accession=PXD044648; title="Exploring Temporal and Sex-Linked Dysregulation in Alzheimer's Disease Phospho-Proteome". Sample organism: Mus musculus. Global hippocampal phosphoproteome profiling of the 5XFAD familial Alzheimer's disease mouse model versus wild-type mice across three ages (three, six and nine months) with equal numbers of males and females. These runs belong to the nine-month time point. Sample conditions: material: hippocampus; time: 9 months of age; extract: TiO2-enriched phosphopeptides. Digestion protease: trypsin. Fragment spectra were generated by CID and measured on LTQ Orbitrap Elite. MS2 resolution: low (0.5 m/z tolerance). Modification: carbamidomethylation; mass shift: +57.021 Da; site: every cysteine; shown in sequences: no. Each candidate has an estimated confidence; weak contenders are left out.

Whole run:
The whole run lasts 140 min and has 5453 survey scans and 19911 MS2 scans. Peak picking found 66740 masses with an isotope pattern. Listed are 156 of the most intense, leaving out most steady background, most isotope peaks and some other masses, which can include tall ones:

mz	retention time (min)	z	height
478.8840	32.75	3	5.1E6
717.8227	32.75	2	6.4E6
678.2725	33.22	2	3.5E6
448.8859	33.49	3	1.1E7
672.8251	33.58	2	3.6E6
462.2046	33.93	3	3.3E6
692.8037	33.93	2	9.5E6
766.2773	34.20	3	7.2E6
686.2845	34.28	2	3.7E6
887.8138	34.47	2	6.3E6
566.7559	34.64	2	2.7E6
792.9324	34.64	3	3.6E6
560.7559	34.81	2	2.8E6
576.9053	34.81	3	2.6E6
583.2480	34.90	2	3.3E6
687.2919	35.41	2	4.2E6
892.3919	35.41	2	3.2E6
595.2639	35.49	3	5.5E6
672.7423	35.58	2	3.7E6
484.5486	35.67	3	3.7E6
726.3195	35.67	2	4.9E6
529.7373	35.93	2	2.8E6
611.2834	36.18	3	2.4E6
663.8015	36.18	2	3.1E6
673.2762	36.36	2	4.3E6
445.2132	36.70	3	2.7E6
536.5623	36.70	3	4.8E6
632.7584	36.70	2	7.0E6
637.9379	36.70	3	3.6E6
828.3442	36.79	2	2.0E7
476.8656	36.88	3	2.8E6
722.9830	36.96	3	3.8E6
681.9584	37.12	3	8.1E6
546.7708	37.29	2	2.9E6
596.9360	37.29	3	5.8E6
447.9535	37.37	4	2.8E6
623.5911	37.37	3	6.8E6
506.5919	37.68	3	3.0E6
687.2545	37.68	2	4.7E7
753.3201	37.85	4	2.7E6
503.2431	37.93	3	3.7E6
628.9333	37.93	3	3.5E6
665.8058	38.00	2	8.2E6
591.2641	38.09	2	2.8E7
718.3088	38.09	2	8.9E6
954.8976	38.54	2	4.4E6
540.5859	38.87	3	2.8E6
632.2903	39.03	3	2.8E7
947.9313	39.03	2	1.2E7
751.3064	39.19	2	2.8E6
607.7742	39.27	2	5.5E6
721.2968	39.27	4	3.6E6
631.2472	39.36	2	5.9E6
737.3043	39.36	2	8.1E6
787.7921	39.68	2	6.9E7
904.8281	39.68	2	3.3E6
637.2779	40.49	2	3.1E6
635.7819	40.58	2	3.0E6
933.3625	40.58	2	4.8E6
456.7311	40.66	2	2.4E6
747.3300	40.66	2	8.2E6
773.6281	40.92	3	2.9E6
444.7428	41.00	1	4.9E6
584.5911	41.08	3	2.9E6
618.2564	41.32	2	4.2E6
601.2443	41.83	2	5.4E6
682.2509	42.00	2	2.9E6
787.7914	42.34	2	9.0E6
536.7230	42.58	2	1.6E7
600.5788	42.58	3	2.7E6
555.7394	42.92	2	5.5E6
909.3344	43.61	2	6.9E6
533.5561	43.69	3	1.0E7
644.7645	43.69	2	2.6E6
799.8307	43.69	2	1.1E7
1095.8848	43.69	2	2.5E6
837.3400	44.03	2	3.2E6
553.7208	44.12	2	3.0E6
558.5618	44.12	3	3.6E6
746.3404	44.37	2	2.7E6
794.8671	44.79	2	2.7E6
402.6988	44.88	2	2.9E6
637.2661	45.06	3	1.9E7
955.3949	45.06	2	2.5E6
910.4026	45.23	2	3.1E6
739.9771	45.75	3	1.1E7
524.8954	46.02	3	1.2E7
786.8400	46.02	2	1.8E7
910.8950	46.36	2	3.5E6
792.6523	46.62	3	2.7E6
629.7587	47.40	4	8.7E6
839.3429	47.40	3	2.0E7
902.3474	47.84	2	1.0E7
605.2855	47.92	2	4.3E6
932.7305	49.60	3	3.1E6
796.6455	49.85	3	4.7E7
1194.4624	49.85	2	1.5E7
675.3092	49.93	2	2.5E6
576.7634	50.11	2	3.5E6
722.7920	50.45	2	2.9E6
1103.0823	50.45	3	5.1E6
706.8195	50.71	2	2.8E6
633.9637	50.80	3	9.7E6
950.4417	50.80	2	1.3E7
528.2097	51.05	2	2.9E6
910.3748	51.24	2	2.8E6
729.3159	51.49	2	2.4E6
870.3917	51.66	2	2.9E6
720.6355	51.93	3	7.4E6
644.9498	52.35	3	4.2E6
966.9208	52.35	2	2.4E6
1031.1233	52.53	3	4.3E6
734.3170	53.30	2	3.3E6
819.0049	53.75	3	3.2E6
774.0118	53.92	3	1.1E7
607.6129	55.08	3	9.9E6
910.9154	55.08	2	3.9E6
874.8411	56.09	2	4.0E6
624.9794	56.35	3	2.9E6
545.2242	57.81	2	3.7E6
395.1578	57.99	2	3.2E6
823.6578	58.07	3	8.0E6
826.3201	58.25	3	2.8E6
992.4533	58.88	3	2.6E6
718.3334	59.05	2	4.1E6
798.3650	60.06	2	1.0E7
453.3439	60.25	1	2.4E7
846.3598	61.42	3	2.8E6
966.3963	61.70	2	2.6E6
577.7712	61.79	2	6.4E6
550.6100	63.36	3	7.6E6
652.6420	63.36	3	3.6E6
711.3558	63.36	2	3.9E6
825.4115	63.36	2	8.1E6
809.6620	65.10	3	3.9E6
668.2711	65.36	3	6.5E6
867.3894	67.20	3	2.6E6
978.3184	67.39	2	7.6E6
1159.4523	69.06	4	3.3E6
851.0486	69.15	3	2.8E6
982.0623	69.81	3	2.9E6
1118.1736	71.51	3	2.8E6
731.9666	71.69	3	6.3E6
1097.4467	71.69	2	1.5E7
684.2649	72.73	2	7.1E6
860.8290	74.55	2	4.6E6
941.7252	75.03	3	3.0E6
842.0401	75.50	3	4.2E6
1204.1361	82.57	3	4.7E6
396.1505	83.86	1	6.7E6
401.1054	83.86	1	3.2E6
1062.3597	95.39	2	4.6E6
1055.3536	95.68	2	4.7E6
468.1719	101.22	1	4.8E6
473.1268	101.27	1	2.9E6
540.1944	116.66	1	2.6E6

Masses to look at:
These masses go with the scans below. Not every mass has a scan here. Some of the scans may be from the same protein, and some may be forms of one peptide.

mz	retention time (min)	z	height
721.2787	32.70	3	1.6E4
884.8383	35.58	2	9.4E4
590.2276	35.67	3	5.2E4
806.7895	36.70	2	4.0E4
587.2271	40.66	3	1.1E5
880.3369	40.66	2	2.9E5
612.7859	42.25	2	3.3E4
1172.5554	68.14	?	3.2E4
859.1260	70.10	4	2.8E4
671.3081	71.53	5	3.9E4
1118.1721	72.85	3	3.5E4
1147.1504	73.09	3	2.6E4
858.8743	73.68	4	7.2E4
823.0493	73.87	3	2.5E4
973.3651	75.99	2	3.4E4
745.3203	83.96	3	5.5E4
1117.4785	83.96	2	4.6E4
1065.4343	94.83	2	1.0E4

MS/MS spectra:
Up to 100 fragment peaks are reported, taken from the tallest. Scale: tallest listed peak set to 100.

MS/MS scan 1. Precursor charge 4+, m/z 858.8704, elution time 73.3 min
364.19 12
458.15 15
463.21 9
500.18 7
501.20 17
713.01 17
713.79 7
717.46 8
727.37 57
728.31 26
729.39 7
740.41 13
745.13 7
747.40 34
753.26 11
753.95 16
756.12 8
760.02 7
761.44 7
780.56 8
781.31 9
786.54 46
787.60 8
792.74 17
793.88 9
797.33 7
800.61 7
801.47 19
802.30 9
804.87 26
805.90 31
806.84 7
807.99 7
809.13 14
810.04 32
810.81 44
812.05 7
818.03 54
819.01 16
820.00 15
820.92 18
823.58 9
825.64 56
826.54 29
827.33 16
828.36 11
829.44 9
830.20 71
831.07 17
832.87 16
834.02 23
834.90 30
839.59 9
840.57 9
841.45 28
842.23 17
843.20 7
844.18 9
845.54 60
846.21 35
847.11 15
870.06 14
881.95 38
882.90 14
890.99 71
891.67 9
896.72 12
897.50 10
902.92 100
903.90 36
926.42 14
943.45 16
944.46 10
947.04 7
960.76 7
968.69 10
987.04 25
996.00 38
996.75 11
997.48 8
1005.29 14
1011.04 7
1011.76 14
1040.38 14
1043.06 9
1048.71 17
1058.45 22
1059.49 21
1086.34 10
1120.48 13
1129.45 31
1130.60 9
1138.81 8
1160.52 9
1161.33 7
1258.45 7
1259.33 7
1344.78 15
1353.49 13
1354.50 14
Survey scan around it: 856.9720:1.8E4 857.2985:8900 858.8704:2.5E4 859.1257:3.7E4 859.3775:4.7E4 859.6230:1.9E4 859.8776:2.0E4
Best match: LDGETAS(+79.97)DSES(+79.97)RAETAPLPTSVDDTPEVLNR [20%]; LDGETAS(+79.97)DS(+79.97)ESRAETAPLPTSVDDTPEVLNR [15%]; LDGET(+79.97)ASDSES(+79.97)RAETAPLPTSVDDTPEVLNR [15%]; LDGET(+79.97)ASDS(+79.97)ESRAETAPLPTSVDDTPEVLNR [15%]
The peaks do not settle the modification site.
Protein: Phosphatidate cytidylyltransferase 2 (Cds2, Q99L43), if the peptide is right
Fragment assignments under the best match: y4 (501.20) | y6 (727.37) | y6 isotope (728.31) | b13++ (740.41) | b14++ (804.87) | b16-H2O++ (881.95) | b16++ (890.99) | y8-NH3 (926.42) | y8 (943.45) | y8 isotope (944.46) | b18-H3PO4++ (947.04) | b18++ (996.00) | y9 (1058.45) | b21-H2O++ (1129.45) | b25++ or b26-H3PO4++ (1353.49)

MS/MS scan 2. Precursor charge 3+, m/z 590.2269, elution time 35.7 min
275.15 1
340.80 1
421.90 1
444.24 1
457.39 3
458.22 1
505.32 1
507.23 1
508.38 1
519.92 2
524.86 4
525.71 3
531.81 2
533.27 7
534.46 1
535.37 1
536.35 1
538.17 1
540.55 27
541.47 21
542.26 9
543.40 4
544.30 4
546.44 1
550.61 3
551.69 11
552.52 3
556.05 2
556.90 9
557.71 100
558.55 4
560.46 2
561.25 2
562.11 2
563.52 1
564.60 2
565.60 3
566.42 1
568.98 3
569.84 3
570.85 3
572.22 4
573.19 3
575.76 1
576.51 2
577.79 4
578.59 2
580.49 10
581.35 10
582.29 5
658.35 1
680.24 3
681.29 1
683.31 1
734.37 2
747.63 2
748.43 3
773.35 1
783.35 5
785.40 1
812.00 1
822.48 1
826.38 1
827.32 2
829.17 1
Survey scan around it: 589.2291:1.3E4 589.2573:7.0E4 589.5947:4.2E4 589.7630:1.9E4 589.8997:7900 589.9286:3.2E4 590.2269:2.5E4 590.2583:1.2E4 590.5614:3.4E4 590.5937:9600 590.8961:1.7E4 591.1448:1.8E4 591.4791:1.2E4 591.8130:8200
Best match: RETTVAS(+79.97)DS(+79.97)EEEAGK [90%]
Protein: Protein IWS1 homolog (Iws1, Q8C1D8)
Fragment assignments: y5 (533.27) | y5 isotope (534.46) | prec-H3PO4+++ (557.71) | b10-H3PO4++ (569.84) | b13-H3PO4++ (734.37) | b13++ (783.35)

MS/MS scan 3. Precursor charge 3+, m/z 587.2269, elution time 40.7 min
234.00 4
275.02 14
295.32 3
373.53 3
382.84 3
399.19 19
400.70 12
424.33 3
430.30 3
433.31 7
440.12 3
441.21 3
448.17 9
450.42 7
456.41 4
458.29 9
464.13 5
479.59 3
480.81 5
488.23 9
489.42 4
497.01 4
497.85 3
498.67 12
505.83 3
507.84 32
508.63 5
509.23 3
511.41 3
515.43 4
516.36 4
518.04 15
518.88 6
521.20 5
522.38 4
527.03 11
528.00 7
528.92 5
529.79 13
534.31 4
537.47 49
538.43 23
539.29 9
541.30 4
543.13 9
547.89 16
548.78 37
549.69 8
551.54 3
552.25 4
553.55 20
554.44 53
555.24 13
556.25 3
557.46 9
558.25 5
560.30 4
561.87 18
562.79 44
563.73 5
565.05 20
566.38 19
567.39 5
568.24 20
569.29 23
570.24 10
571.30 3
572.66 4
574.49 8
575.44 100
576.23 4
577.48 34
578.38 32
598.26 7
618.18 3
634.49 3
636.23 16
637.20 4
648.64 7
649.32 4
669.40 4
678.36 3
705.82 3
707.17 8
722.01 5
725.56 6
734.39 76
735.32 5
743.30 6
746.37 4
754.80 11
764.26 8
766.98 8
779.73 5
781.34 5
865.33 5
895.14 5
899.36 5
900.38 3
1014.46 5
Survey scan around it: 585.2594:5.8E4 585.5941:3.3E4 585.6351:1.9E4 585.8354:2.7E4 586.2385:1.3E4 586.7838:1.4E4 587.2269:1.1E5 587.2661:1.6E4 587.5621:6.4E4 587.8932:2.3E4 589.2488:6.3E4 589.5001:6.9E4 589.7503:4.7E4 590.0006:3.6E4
Best match: NCPS(+79.97)PMQTGAATDDSK [98%]
Protein: ELAV-like protein 4 (Elavl4, Q61701)
Fragment assignments: y2 (234.00) | b2 (275.02) | y4 (464.13) | y10-H2O++ (488.23) | b8++ (498.67) | b9++ (527.03) | prec-H3PO4+++ (554.44) | y11++ or b10++ (562.79) | y5 (565.05) | y6 or b5 (636.23) | y14-H2O++ (734.39) | b14-H2O++ (754.80) | y8 (764.26) | y9 (865.33)

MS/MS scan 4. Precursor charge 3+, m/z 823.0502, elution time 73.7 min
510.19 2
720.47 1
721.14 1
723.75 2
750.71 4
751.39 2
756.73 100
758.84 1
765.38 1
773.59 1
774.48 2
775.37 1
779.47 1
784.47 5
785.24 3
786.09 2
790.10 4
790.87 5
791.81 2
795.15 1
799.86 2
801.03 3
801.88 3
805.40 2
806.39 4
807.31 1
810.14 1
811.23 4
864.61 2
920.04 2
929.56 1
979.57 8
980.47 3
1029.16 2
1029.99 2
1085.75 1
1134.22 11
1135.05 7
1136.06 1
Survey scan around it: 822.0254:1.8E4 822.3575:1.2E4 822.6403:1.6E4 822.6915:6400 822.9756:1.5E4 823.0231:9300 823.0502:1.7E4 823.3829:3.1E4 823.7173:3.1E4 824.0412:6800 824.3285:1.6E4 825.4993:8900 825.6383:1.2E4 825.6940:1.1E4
Best match: AEPLVTETDS(+79.97)PVEVFRDEPEK [80%]
Protein: Neurensin-2 (Nrsn2, Q5HZK2), if the peptide is right
Fragment assignments: y12++ or y19+++ (756.73) | b14++ (774.48) | y16++ (979.57) | y17++ (1029.16) | y19++ (1134.22)

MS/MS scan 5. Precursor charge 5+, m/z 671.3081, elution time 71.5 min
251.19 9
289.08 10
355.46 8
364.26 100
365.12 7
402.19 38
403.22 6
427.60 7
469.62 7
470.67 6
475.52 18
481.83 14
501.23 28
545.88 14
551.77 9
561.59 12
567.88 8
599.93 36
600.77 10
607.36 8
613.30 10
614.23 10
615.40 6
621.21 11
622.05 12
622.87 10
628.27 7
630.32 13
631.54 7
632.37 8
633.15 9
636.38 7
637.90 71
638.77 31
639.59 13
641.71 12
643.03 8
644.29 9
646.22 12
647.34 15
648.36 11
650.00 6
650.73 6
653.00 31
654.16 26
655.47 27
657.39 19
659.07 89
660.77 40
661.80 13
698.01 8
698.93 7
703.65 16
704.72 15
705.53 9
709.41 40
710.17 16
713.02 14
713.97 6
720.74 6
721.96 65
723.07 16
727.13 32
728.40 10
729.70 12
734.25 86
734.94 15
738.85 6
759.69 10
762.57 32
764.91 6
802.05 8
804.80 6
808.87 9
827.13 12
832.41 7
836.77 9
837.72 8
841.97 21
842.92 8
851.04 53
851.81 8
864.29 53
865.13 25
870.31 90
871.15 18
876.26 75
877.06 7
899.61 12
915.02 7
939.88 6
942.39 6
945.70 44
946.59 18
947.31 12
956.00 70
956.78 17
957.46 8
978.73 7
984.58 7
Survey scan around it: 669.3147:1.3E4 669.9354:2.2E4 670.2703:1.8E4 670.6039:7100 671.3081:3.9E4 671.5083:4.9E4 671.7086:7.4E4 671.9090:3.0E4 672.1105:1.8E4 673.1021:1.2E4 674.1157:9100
Best match: LDGETASDSES(+79.97)RAETAPLPTSVDDTPEVLNR [45%]; LDGETAS(+79.97)DSESRAETAPLPTSVDDTPEVLNR [15%]; LDGETASDS(+79.97)ESRAETAPLPTSVDDTPEVLNR [10%]; LDGET(+79.97)ASDSESRAETAPLPTSVDDTPEVLNR [10%]
The peaks do not settle the modification site.
Protein: Phosphatidate cytidylyltransferase 2 (Cds2, Q99L43), if the peptide is right
Fragment assignments under the best match: y2 (289.08) | y6++ (364.26) | y3 (402.19) | y3 isotope (403.22) | y4 (501.23) | y5-NH3 (613.30) | y5 (630.32) | y6 (727.13) | b14++ (764.91) | b16-H3PO4++ (802.05) | y15++ (827.13) | b16++ (851.04) | b9 (876.26) | b17++ (899.61) | b18++ (956.00)

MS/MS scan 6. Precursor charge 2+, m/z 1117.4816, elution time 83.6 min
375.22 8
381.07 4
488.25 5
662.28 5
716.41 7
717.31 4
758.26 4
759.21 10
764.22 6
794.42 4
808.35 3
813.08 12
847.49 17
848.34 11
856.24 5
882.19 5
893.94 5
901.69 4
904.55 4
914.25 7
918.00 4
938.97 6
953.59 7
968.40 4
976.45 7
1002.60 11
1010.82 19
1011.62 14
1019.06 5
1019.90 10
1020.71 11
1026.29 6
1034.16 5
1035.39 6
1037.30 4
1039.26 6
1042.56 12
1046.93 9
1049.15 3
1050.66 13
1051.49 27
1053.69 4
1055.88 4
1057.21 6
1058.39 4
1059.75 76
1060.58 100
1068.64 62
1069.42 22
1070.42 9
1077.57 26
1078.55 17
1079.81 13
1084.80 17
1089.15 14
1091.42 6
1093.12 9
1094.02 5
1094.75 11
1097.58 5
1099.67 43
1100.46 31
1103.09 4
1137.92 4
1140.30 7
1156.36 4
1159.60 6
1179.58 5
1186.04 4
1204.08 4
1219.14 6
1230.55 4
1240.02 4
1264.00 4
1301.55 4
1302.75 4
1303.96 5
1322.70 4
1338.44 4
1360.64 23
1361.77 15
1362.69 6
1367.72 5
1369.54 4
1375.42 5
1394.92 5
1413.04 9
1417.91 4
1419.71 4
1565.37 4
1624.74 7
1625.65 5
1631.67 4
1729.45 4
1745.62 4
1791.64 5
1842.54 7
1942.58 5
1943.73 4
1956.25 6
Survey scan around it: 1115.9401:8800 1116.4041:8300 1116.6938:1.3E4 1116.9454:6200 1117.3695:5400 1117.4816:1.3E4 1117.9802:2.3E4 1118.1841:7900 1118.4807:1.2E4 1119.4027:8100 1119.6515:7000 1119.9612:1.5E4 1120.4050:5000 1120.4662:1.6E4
Best match: QSLNS(+79.97)PS(+79.97)PGETEMDLLVTR [95%]; QS(+79.97)LNSPS(+79.97)PGETEMDLLVTR [5%]
The peaks do not settle the modification site.
Protein: RIKEN cDNA D430041D05 gene (D430041D05Rik, A0A2R8VKG2)
Fragment assignments under the best match: y3 (375.22) | y4 (488.25) | y6 (716.41) | y6 isotope (717.31) | y14++ (813.08) | y7 (847.49) | y7 isotope (848.34) | b7-H2O (856.24) | y16-H3PO4++ (904.55) | y8 (976.45) | y9-NH3 (1060.58) | prec-H3PO4++ (1068.64) | y9 (1077.57) | y9 isotope (1078.55) | b10-NH3 (1140.30) | y12 (1360.64) | y12 isotope (1361.77) | b12-H2O (1369.54) | y14 (1624.74) | y14 isotope (1625.65) | y15 (1791.64)

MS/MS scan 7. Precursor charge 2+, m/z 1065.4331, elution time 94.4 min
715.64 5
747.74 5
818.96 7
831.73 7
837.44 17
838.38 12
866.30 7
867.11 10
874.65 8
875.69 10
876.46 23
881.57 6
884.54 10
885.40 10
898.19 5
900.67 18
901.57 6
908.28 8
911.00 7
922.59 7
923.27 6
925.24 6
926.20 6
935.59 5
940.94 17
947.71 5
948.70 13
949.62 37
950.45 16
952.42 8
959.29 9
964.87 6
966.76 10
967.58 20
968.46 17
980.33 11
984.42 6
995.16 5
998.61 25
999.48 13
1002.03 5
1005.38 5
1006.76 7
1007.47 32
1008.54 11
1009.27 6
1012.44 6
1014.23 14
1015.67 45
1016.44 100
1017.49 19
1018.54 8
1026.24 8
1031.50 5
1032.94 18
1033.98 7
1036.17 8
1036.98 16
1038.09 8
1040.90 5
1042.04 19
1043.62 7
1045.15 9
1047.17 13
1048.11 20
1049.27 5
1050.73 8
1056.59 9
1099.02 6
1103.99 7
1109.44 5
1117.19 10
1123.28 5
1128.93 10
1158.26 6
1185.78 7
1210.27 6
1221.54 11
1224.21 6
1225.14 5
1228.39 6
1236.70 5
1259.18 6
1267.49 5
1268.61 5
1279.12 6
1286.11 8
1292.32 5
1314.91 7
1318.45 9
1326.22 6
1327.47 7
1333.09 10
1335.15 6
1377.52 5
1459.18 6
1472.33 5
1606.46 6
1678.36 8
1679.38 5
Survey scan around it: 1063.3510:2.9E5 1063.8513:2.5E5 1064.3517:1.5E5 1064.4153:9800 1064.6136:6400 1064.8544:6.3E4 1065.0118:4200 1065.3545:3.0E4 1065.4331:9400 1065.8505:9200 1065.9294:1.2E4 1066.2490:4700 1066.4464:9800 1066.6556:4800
Best match: no confident match

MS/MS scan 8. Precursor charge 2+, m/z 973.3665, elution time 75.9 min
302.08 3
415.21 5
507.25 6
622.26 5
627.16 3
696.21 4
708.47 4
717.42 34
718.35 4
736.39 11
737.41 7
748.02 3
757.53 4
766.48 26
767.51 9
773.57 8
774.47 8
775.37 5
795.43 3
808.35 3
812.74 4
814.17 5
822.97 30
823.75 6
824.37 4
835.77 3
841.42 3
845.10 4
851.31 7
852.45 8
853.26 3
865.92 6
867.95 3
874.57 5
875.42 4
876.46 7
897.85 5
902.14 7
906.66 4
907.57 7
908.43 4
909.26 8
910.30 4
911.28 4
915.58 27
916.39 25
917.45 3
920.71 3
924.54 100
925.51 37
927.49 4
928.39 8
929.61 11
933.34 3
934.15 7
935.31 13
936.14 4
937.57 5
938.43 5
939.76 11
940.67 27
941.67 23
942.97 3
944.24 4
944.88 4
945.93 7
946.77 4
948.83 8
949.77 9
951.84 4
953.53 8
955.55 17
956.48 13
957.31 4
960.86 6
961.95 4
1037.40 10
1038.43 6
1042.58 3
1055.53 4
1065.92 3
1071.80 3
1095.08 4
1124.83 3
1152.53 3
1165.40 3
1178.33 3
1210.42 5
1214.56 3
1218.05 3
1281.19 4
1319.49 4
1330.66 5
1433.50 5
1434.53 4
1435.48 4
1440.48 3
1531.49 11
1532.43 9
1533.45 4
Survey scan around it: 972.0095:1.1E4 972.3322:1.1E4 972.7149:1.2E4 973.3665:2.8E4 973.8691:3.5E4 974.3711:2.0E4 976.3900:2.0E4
Best match: WDLPDS(+79.97)DWDNDSSSAR [99%]
Protein: Spectrin beta chain (Sptbn2, Q68FG2)
Fragment assignments: b2 (302.08) | b3 (415.21) | y5 (507.25) | y6 (622.26) | b5 (627.16) | b6-H3PO4 (696.21) | y13-H3PO4++ (717.42) | y7 (736.39) | y7 isotope (737.41) | y13++ (766.48) | y14++ (822.97) | y8 (851.31) | b7 (909.26) | b7 isotope (910.30) | prec-H3PO4++ (924.54) | y9 (1037.40) | y9 isotope (1038.43) | y10 (1152.53) | b9 (1210.42) | y11 (1319.49) | y13-H3PO4 (1433.50) | y13 (1531.49) | y13 isotope (1532.43)

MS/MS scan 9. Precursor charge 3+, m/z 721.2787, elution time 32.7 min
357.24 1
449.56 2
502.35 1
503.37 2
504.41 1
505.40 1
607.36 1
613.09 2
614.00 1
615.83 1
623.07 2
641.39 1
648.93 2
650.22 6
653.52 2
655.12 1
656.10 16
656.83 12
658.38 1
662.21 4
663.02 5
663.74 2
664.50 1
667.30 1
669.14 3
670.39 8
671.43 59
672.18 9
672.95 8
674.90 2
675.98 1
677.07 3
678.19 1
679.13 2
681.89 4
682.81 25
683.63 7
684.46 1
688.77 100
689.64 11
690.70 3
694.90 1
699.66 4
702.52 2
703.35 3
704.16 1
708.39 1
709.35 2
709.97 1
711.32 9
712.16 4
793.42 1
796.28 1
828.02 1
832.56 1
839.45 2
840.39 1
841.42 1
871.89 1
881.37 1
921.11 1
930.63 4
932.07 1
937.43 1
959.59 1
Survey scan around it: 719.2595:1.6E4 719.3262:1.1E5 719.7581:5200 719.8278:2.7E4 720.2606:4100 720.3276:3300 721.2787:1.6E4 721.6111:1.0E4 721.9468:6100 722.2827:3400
Best match: REDS(+79.97)EVQNES(+79.97)DGHTDRK [80%]; REDS(+79.97)EVQNESDGHT(+79.97)DRK [20%]
The peaks do not settle the modification site.
Protein: Protein IWS1 homolog (Iws1, Q8C1D8)
Fragment assignments under the best match: y5 (656.10) | b5-H2O (679.13) | prec-H3PO4+++ (688.77)

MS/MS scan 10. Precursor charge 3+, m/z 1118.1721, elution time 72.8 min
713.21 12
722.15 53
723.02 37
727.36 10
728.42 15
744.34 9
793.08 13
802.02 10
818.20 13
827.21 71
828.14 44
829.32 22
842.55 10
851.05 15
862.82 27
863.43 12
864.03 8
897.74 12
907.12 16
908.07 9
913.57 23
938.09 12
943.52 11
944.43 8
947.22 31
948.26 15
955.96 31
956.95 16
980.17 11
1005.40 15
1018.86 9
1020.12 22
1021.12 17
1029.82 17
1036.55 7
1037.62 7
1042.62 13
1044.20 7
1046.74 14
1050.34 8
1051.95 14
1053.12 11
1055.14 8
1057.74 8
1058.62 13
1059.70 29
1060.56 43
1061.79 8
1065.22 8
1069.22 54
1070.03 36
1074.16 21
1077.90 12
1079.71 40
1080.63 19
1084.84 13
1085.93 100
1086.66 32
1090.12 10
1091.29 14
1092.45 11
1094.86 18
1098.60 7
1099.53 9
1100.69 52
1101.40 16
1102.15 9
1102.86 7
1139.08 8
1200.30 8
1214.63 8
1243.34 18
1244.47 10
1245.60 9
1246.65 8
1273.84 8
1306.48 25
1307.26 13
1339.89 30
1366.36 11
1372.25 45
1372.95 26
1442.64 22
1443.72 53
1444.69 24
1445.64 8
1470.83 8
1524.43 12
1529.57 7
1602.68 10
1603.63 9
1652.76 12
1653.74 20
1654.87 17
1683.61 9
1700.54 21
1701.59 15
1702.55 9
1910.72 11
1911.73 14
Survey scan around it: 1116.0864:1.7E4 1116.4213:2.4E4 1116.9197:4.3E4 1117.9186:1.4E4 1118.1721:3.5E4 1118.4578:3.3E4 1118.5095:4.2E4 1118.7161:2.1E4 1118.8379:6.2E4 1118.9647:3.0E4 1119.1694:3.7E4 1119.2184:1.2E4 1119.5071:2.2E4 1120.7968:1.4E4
Best match: LDGETASDSES(+79.97)RAETAPLPTSVDDTPEVLNR [55%]; LDGETAS(+79.97)DSESRAETAPLPTSVDDTPEVLNR [10%]; LDGETASDS(+79.97)ESRAETAPLPTSVDDTPEVLNR [10%]; LDGET(+79.97)ASDSESRAETAPLPTSVDDTPEVLNR [10%]
The peaks do not settle the modification site.
Protein: Phosphatidate cytidylyltransferase 2 (Cds2, Q99L43)
Fragment assignments under the best match: y6 (727.36) | b16-H3PO4++ (802.02) | y15++ (827.21) | b16++ (851.05) | y16++ (862.82) | b18-H3PO4++ (907.12) | y8 (943.52) | y8 isotope (944.43) | b18++ (955.96) | b10 (1005.40) | b20++ (1055.14) | y9 (1058.62) | prec-H3PO4+++ (1085.93) | y20++ (1091.29) | b21++ (1098.60) | b22-H2O++ (1139.08) | y24++ (1339.89) | y13 (1442.64) | b16-H3PO4 (1602.68) | b16-H3PO4 isotope (1603.63) | y15 (1652.76) | b16 (1700.54) | b16 isotope (1701.59) | b18 (1910.72) | b18 isotope (1911.73)

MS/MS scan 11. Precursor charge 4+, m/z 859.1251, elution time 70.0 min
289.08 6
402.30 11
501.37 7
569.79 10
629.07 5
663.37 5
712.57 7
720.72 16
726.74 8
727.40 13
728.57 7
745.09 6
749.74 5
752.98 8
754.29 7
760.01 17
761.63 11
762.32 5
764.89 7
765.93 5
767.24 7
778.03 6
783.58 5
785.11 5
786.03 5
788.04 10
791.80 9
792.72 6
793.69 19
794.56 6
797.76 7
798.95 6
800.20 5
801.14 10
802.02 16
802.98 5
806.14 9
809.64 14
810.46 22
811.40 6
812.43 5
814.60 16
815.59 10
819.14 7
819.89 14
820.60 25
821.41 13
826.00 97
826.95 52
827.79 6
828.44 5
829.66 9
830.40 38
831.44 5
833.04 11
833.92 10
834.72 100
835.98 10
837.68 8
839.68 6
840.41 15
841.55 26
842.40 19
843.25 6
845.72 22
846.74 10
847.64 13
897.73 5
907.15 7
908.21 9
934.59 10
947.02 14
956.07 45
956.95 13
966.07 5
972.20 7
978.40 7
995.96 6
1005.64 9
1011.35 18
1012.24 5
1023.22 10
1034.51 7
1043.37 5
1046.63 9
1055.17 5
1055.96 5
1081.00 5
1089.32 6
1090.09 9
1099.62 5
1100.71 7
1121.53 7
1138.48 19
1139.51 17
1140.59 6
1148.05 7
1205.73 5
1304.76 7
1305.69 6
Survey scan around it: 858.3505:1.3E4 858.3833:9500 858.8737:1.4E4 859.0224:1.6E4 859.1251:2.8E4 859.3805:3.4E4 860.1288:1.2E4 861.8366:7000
Best match: LDGETAS(+79.97)DSESRAETAPLPTSVDDT(+79.97)PEVLNR via the M+1 peak [20%]; LDGET(+79.97)ASDSESRAETAPLPTSVDDT(+79.97)PEVLNR via the M+1 peak [20%]; LDGETASDSES(+79.97)RAETAPLPTSVDDT(+79.97)PEVLNR via the M+1 peak [10%]; LDGETASDS(+79.97)ESRAETAPLPTSVDDT(+79.97)PEVLNR via the M+1 peak [5%]
The peaks do not settle the modification site.
Protein: Phosphatidate cytidylyltransferase 2 (Cds2, Q99L43), if the peptide is right
Fragment assignments under the best match: y2 (289.08) | y3 (402.30) | y4 (501.37) | y9++ (569.79) | y6 (727.40) | y6 isotope (728.57) | b7 (754.29) | b16-H3PO4++ (802.02) | y7-H3PO4 (810.46) | y7-H3PO4 isotope (811.40) | prec-H3PO4++++ (834.72) | b18-H3PO4++ (907.15) | y7 (908.21) | b18-H2O++ (947.02) | b18++ (956.07) | y8 (1023.22) | b20++ (1055.17) | y9 (1138.48) | b22++ (1148.05) | b23++ (1205.73) | b25-H3PO4++ (1304.76)

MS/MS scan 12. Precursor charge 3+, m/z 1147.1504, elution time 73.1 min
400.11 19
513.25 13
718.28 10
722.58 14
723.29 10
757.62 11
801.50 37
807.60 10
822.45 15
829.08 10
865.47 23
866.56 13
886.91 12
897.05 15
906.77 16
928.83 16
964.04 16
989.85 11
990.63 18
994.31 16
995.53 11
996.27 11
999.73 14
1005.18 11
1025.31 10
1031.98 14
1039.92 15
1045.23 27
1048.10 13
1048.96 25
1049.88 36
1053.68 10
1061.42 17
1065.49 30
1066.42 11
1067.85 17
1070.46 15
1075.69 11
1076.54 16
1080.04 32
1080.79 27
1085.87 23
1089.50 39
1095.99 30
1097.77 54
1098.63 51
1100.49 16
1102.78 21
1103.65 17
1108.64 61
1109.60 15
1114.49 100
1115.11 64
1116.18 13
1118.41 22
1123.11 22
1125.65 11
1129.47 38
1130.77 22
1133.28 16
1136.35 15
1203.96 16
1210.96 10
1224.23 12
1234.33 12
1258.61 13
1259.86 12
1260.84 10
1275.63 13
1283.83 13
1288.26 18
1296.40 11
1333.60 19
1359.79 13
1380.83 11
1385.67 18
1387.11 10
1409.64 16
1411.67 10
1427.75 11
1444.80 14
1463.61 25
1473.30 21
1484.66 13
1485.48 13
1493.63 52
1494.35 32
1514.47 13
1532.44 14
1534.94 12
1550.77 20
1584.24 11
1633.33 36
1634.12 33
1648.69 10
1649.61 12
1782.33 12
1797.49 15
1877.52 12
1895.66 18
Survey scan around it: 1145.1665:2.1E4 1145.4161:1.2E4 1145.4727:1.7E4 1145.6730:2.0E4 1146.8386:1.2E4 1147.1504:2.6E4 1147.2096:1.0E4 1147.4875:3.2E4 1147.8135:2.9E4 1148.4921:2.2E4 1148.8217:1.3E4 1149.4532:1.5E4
Best match: LGGLLPAGGENGPEATDVS(+79.97)DEDEAAEM(+15.99)EDEAVR [85%]; LGGLLPAGGENGPEAT(+79.97)DVSDEDEAAEM(+15.99)EDEAVR [5%]
The peaks do not settle the modification site.
Protein: 1-phosphatidylinositol 4,5-bisphosphate phosphodiesterase delta-1 (Plcd1, Q8R3B1)
Fragment assignments under the best match: y6 (718.28) | y7 or b10 (865.47) | y8 (994.31) | y18-H3PO4++ (1005.18) | y9 (1065.49) | y9 isotope (1066.42) | y19++ (1089.50) | prec-H3PO4+++ (1114.49) | y10-H2O (1118.41) | y10 (1136.35) | y23++ or b26++ (1288.26) | b15 (1333.60) | y26++ (1409.64) | y28-H3PO4++ or y27++ (1444.80) | y28++ (1493.63) | b31-H3PO4++ (1534.94) | b32++ (1633.33) | b18 (1648.69) | b18 isotope (1649.61)

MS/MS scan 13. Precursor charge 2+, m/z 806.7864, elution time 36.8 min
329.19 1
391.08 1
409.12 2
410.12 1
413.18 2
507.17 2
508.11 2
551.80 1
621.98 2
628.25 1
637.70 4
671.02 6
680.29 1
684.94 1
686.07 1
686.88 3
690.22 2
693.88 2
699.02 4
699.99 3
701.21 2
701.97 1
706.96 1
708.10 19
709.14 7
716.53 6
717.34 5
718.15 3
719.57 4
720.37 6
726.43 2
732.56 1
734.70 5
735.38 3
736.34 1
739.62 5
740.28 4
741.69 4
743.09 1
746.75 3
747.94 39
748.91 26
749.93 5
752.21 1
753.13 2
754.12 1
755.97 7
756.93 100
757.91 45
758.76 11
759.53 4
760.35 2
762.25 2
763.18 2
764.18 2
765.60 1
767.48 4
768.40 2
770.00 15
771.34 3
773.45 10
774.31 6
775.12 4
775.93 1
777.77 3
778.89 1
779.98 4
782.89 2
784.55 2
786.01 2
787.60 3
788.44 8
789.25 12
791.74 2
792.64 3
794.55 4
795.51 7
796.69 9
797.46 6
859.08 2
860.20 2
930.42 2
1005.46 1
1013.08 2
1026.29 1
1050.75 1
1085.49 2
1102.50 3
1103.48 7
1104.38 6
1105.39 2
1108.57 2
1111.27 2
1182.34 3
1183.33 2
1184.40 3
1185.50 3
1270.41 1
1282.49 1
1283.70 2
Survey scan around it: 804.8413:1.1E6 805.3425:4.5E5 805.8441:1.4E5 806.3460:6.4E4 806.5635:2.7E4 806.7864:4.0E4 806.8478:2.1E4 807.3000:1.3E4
Best match: ETTVAS(+79.97)DS(+79.97)EEEAGK [25%]; ET(+79.97)TVASDS(+79.97)EEEAGK [20%]; ET(+79.97)TVAS(+79.97)DSEEEAGK [20%]; ETT(+79.97)VAS(+79.97)DSEEEAGK [15%]
The peaks do not settle the modification site.
Protein: Protein IWS1 homolog (Iws1, Q8C1D8), if the peptide is right
Fragment assignments under the best match: b4-H2O (413.18) | y10 (1182.34)

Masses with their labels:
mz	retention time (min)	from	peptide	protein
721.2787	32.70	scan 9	REDS(+79.97)EVQNES(+79.97)DGHTDRK (site uncertain)	Iws1
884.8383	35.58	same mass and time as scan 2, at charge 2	RETTVAS(+79.97)DS(+79.97)EEEAGK	Iws1
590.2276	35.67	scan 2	RETTVAS(+79.97)DS(+79.97)EEEAGK	Iws1
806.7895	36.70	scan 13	ETTVAS(+79.97)DS(+79.97)EEEAGK (only a guess)	Iws1, if the peptide is right
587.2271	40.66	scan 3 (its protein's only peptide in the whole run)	NCPS(+79.97)PMQTGAATDDSK	Elavl4 (rests on one peptide)
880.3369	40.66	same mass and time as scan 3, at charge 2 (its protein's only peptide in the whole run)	NCPS(+79.97)PMQTGAATDDSK	Elavl4 (rests on one peptide)
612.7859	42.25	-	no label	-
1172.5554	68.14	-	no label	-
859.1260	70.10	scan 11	LDGETAS(+79.97)DSESRAETAPLPTSVDDT(+79.97)PEVLNR via the M+1 peak (only a guess)	Cds2, if the peptide is right
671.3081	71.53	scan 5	LDGETASDSES(+79.97)RAETAPLPTSVDDTPEVLNR (only a guess)	Cds2, if the peptide is right
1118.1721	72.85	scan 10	LDGETASDSES(+79.97)RAETAPLPTSVDDTPEVLNR (site uncertain)	Cds2
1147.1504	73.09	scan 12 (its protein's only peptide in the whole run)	LGGLLPAGGENGPEATDVS(+79.97)DEDEAAEM(+15.99)EDEAVR (site uncertain)	Plcd1 (rests on one peptide)
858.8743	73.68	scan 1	LDGETAS(+79.97)DSES(+79.97)RAETAPLPTSVDDTPEVLNR (only a guess)	Cds2, if the peptide is right
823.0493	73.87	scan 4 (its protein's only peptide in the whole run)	AEPLVTETDS(+79.97)PVEVFRDEPEK (uncertain)	Nrsn2, if the peptide is right (rests on one peptide)
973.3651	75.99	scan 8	WDLPDS(+79.97)DWDNDSSSAR	Sptbn2
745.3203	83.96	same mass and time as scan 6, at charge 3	QSLNS(+79.97)PS(+79.97)PGETEMDLLVTR (site uncertain)	RIKEN cDNA D430041D05 gene (A0A2R8VKG2)
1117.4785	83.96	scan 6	QSLNS(+79.97)PS(+79.97)PGETEMDLLVTR (site uncertain)	RIKEN cDNA D430041D05 gene (A0A2R8VKG2)
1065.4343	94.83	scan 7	no label	-

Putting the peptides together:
- Scans 2 and 9: 2 peptides of Protein IWS1 homolog (Iws1, Q8C1D8). These scans cover residues 286-302 and 378-392 of its 766 residues. Scan 13 may belong here too.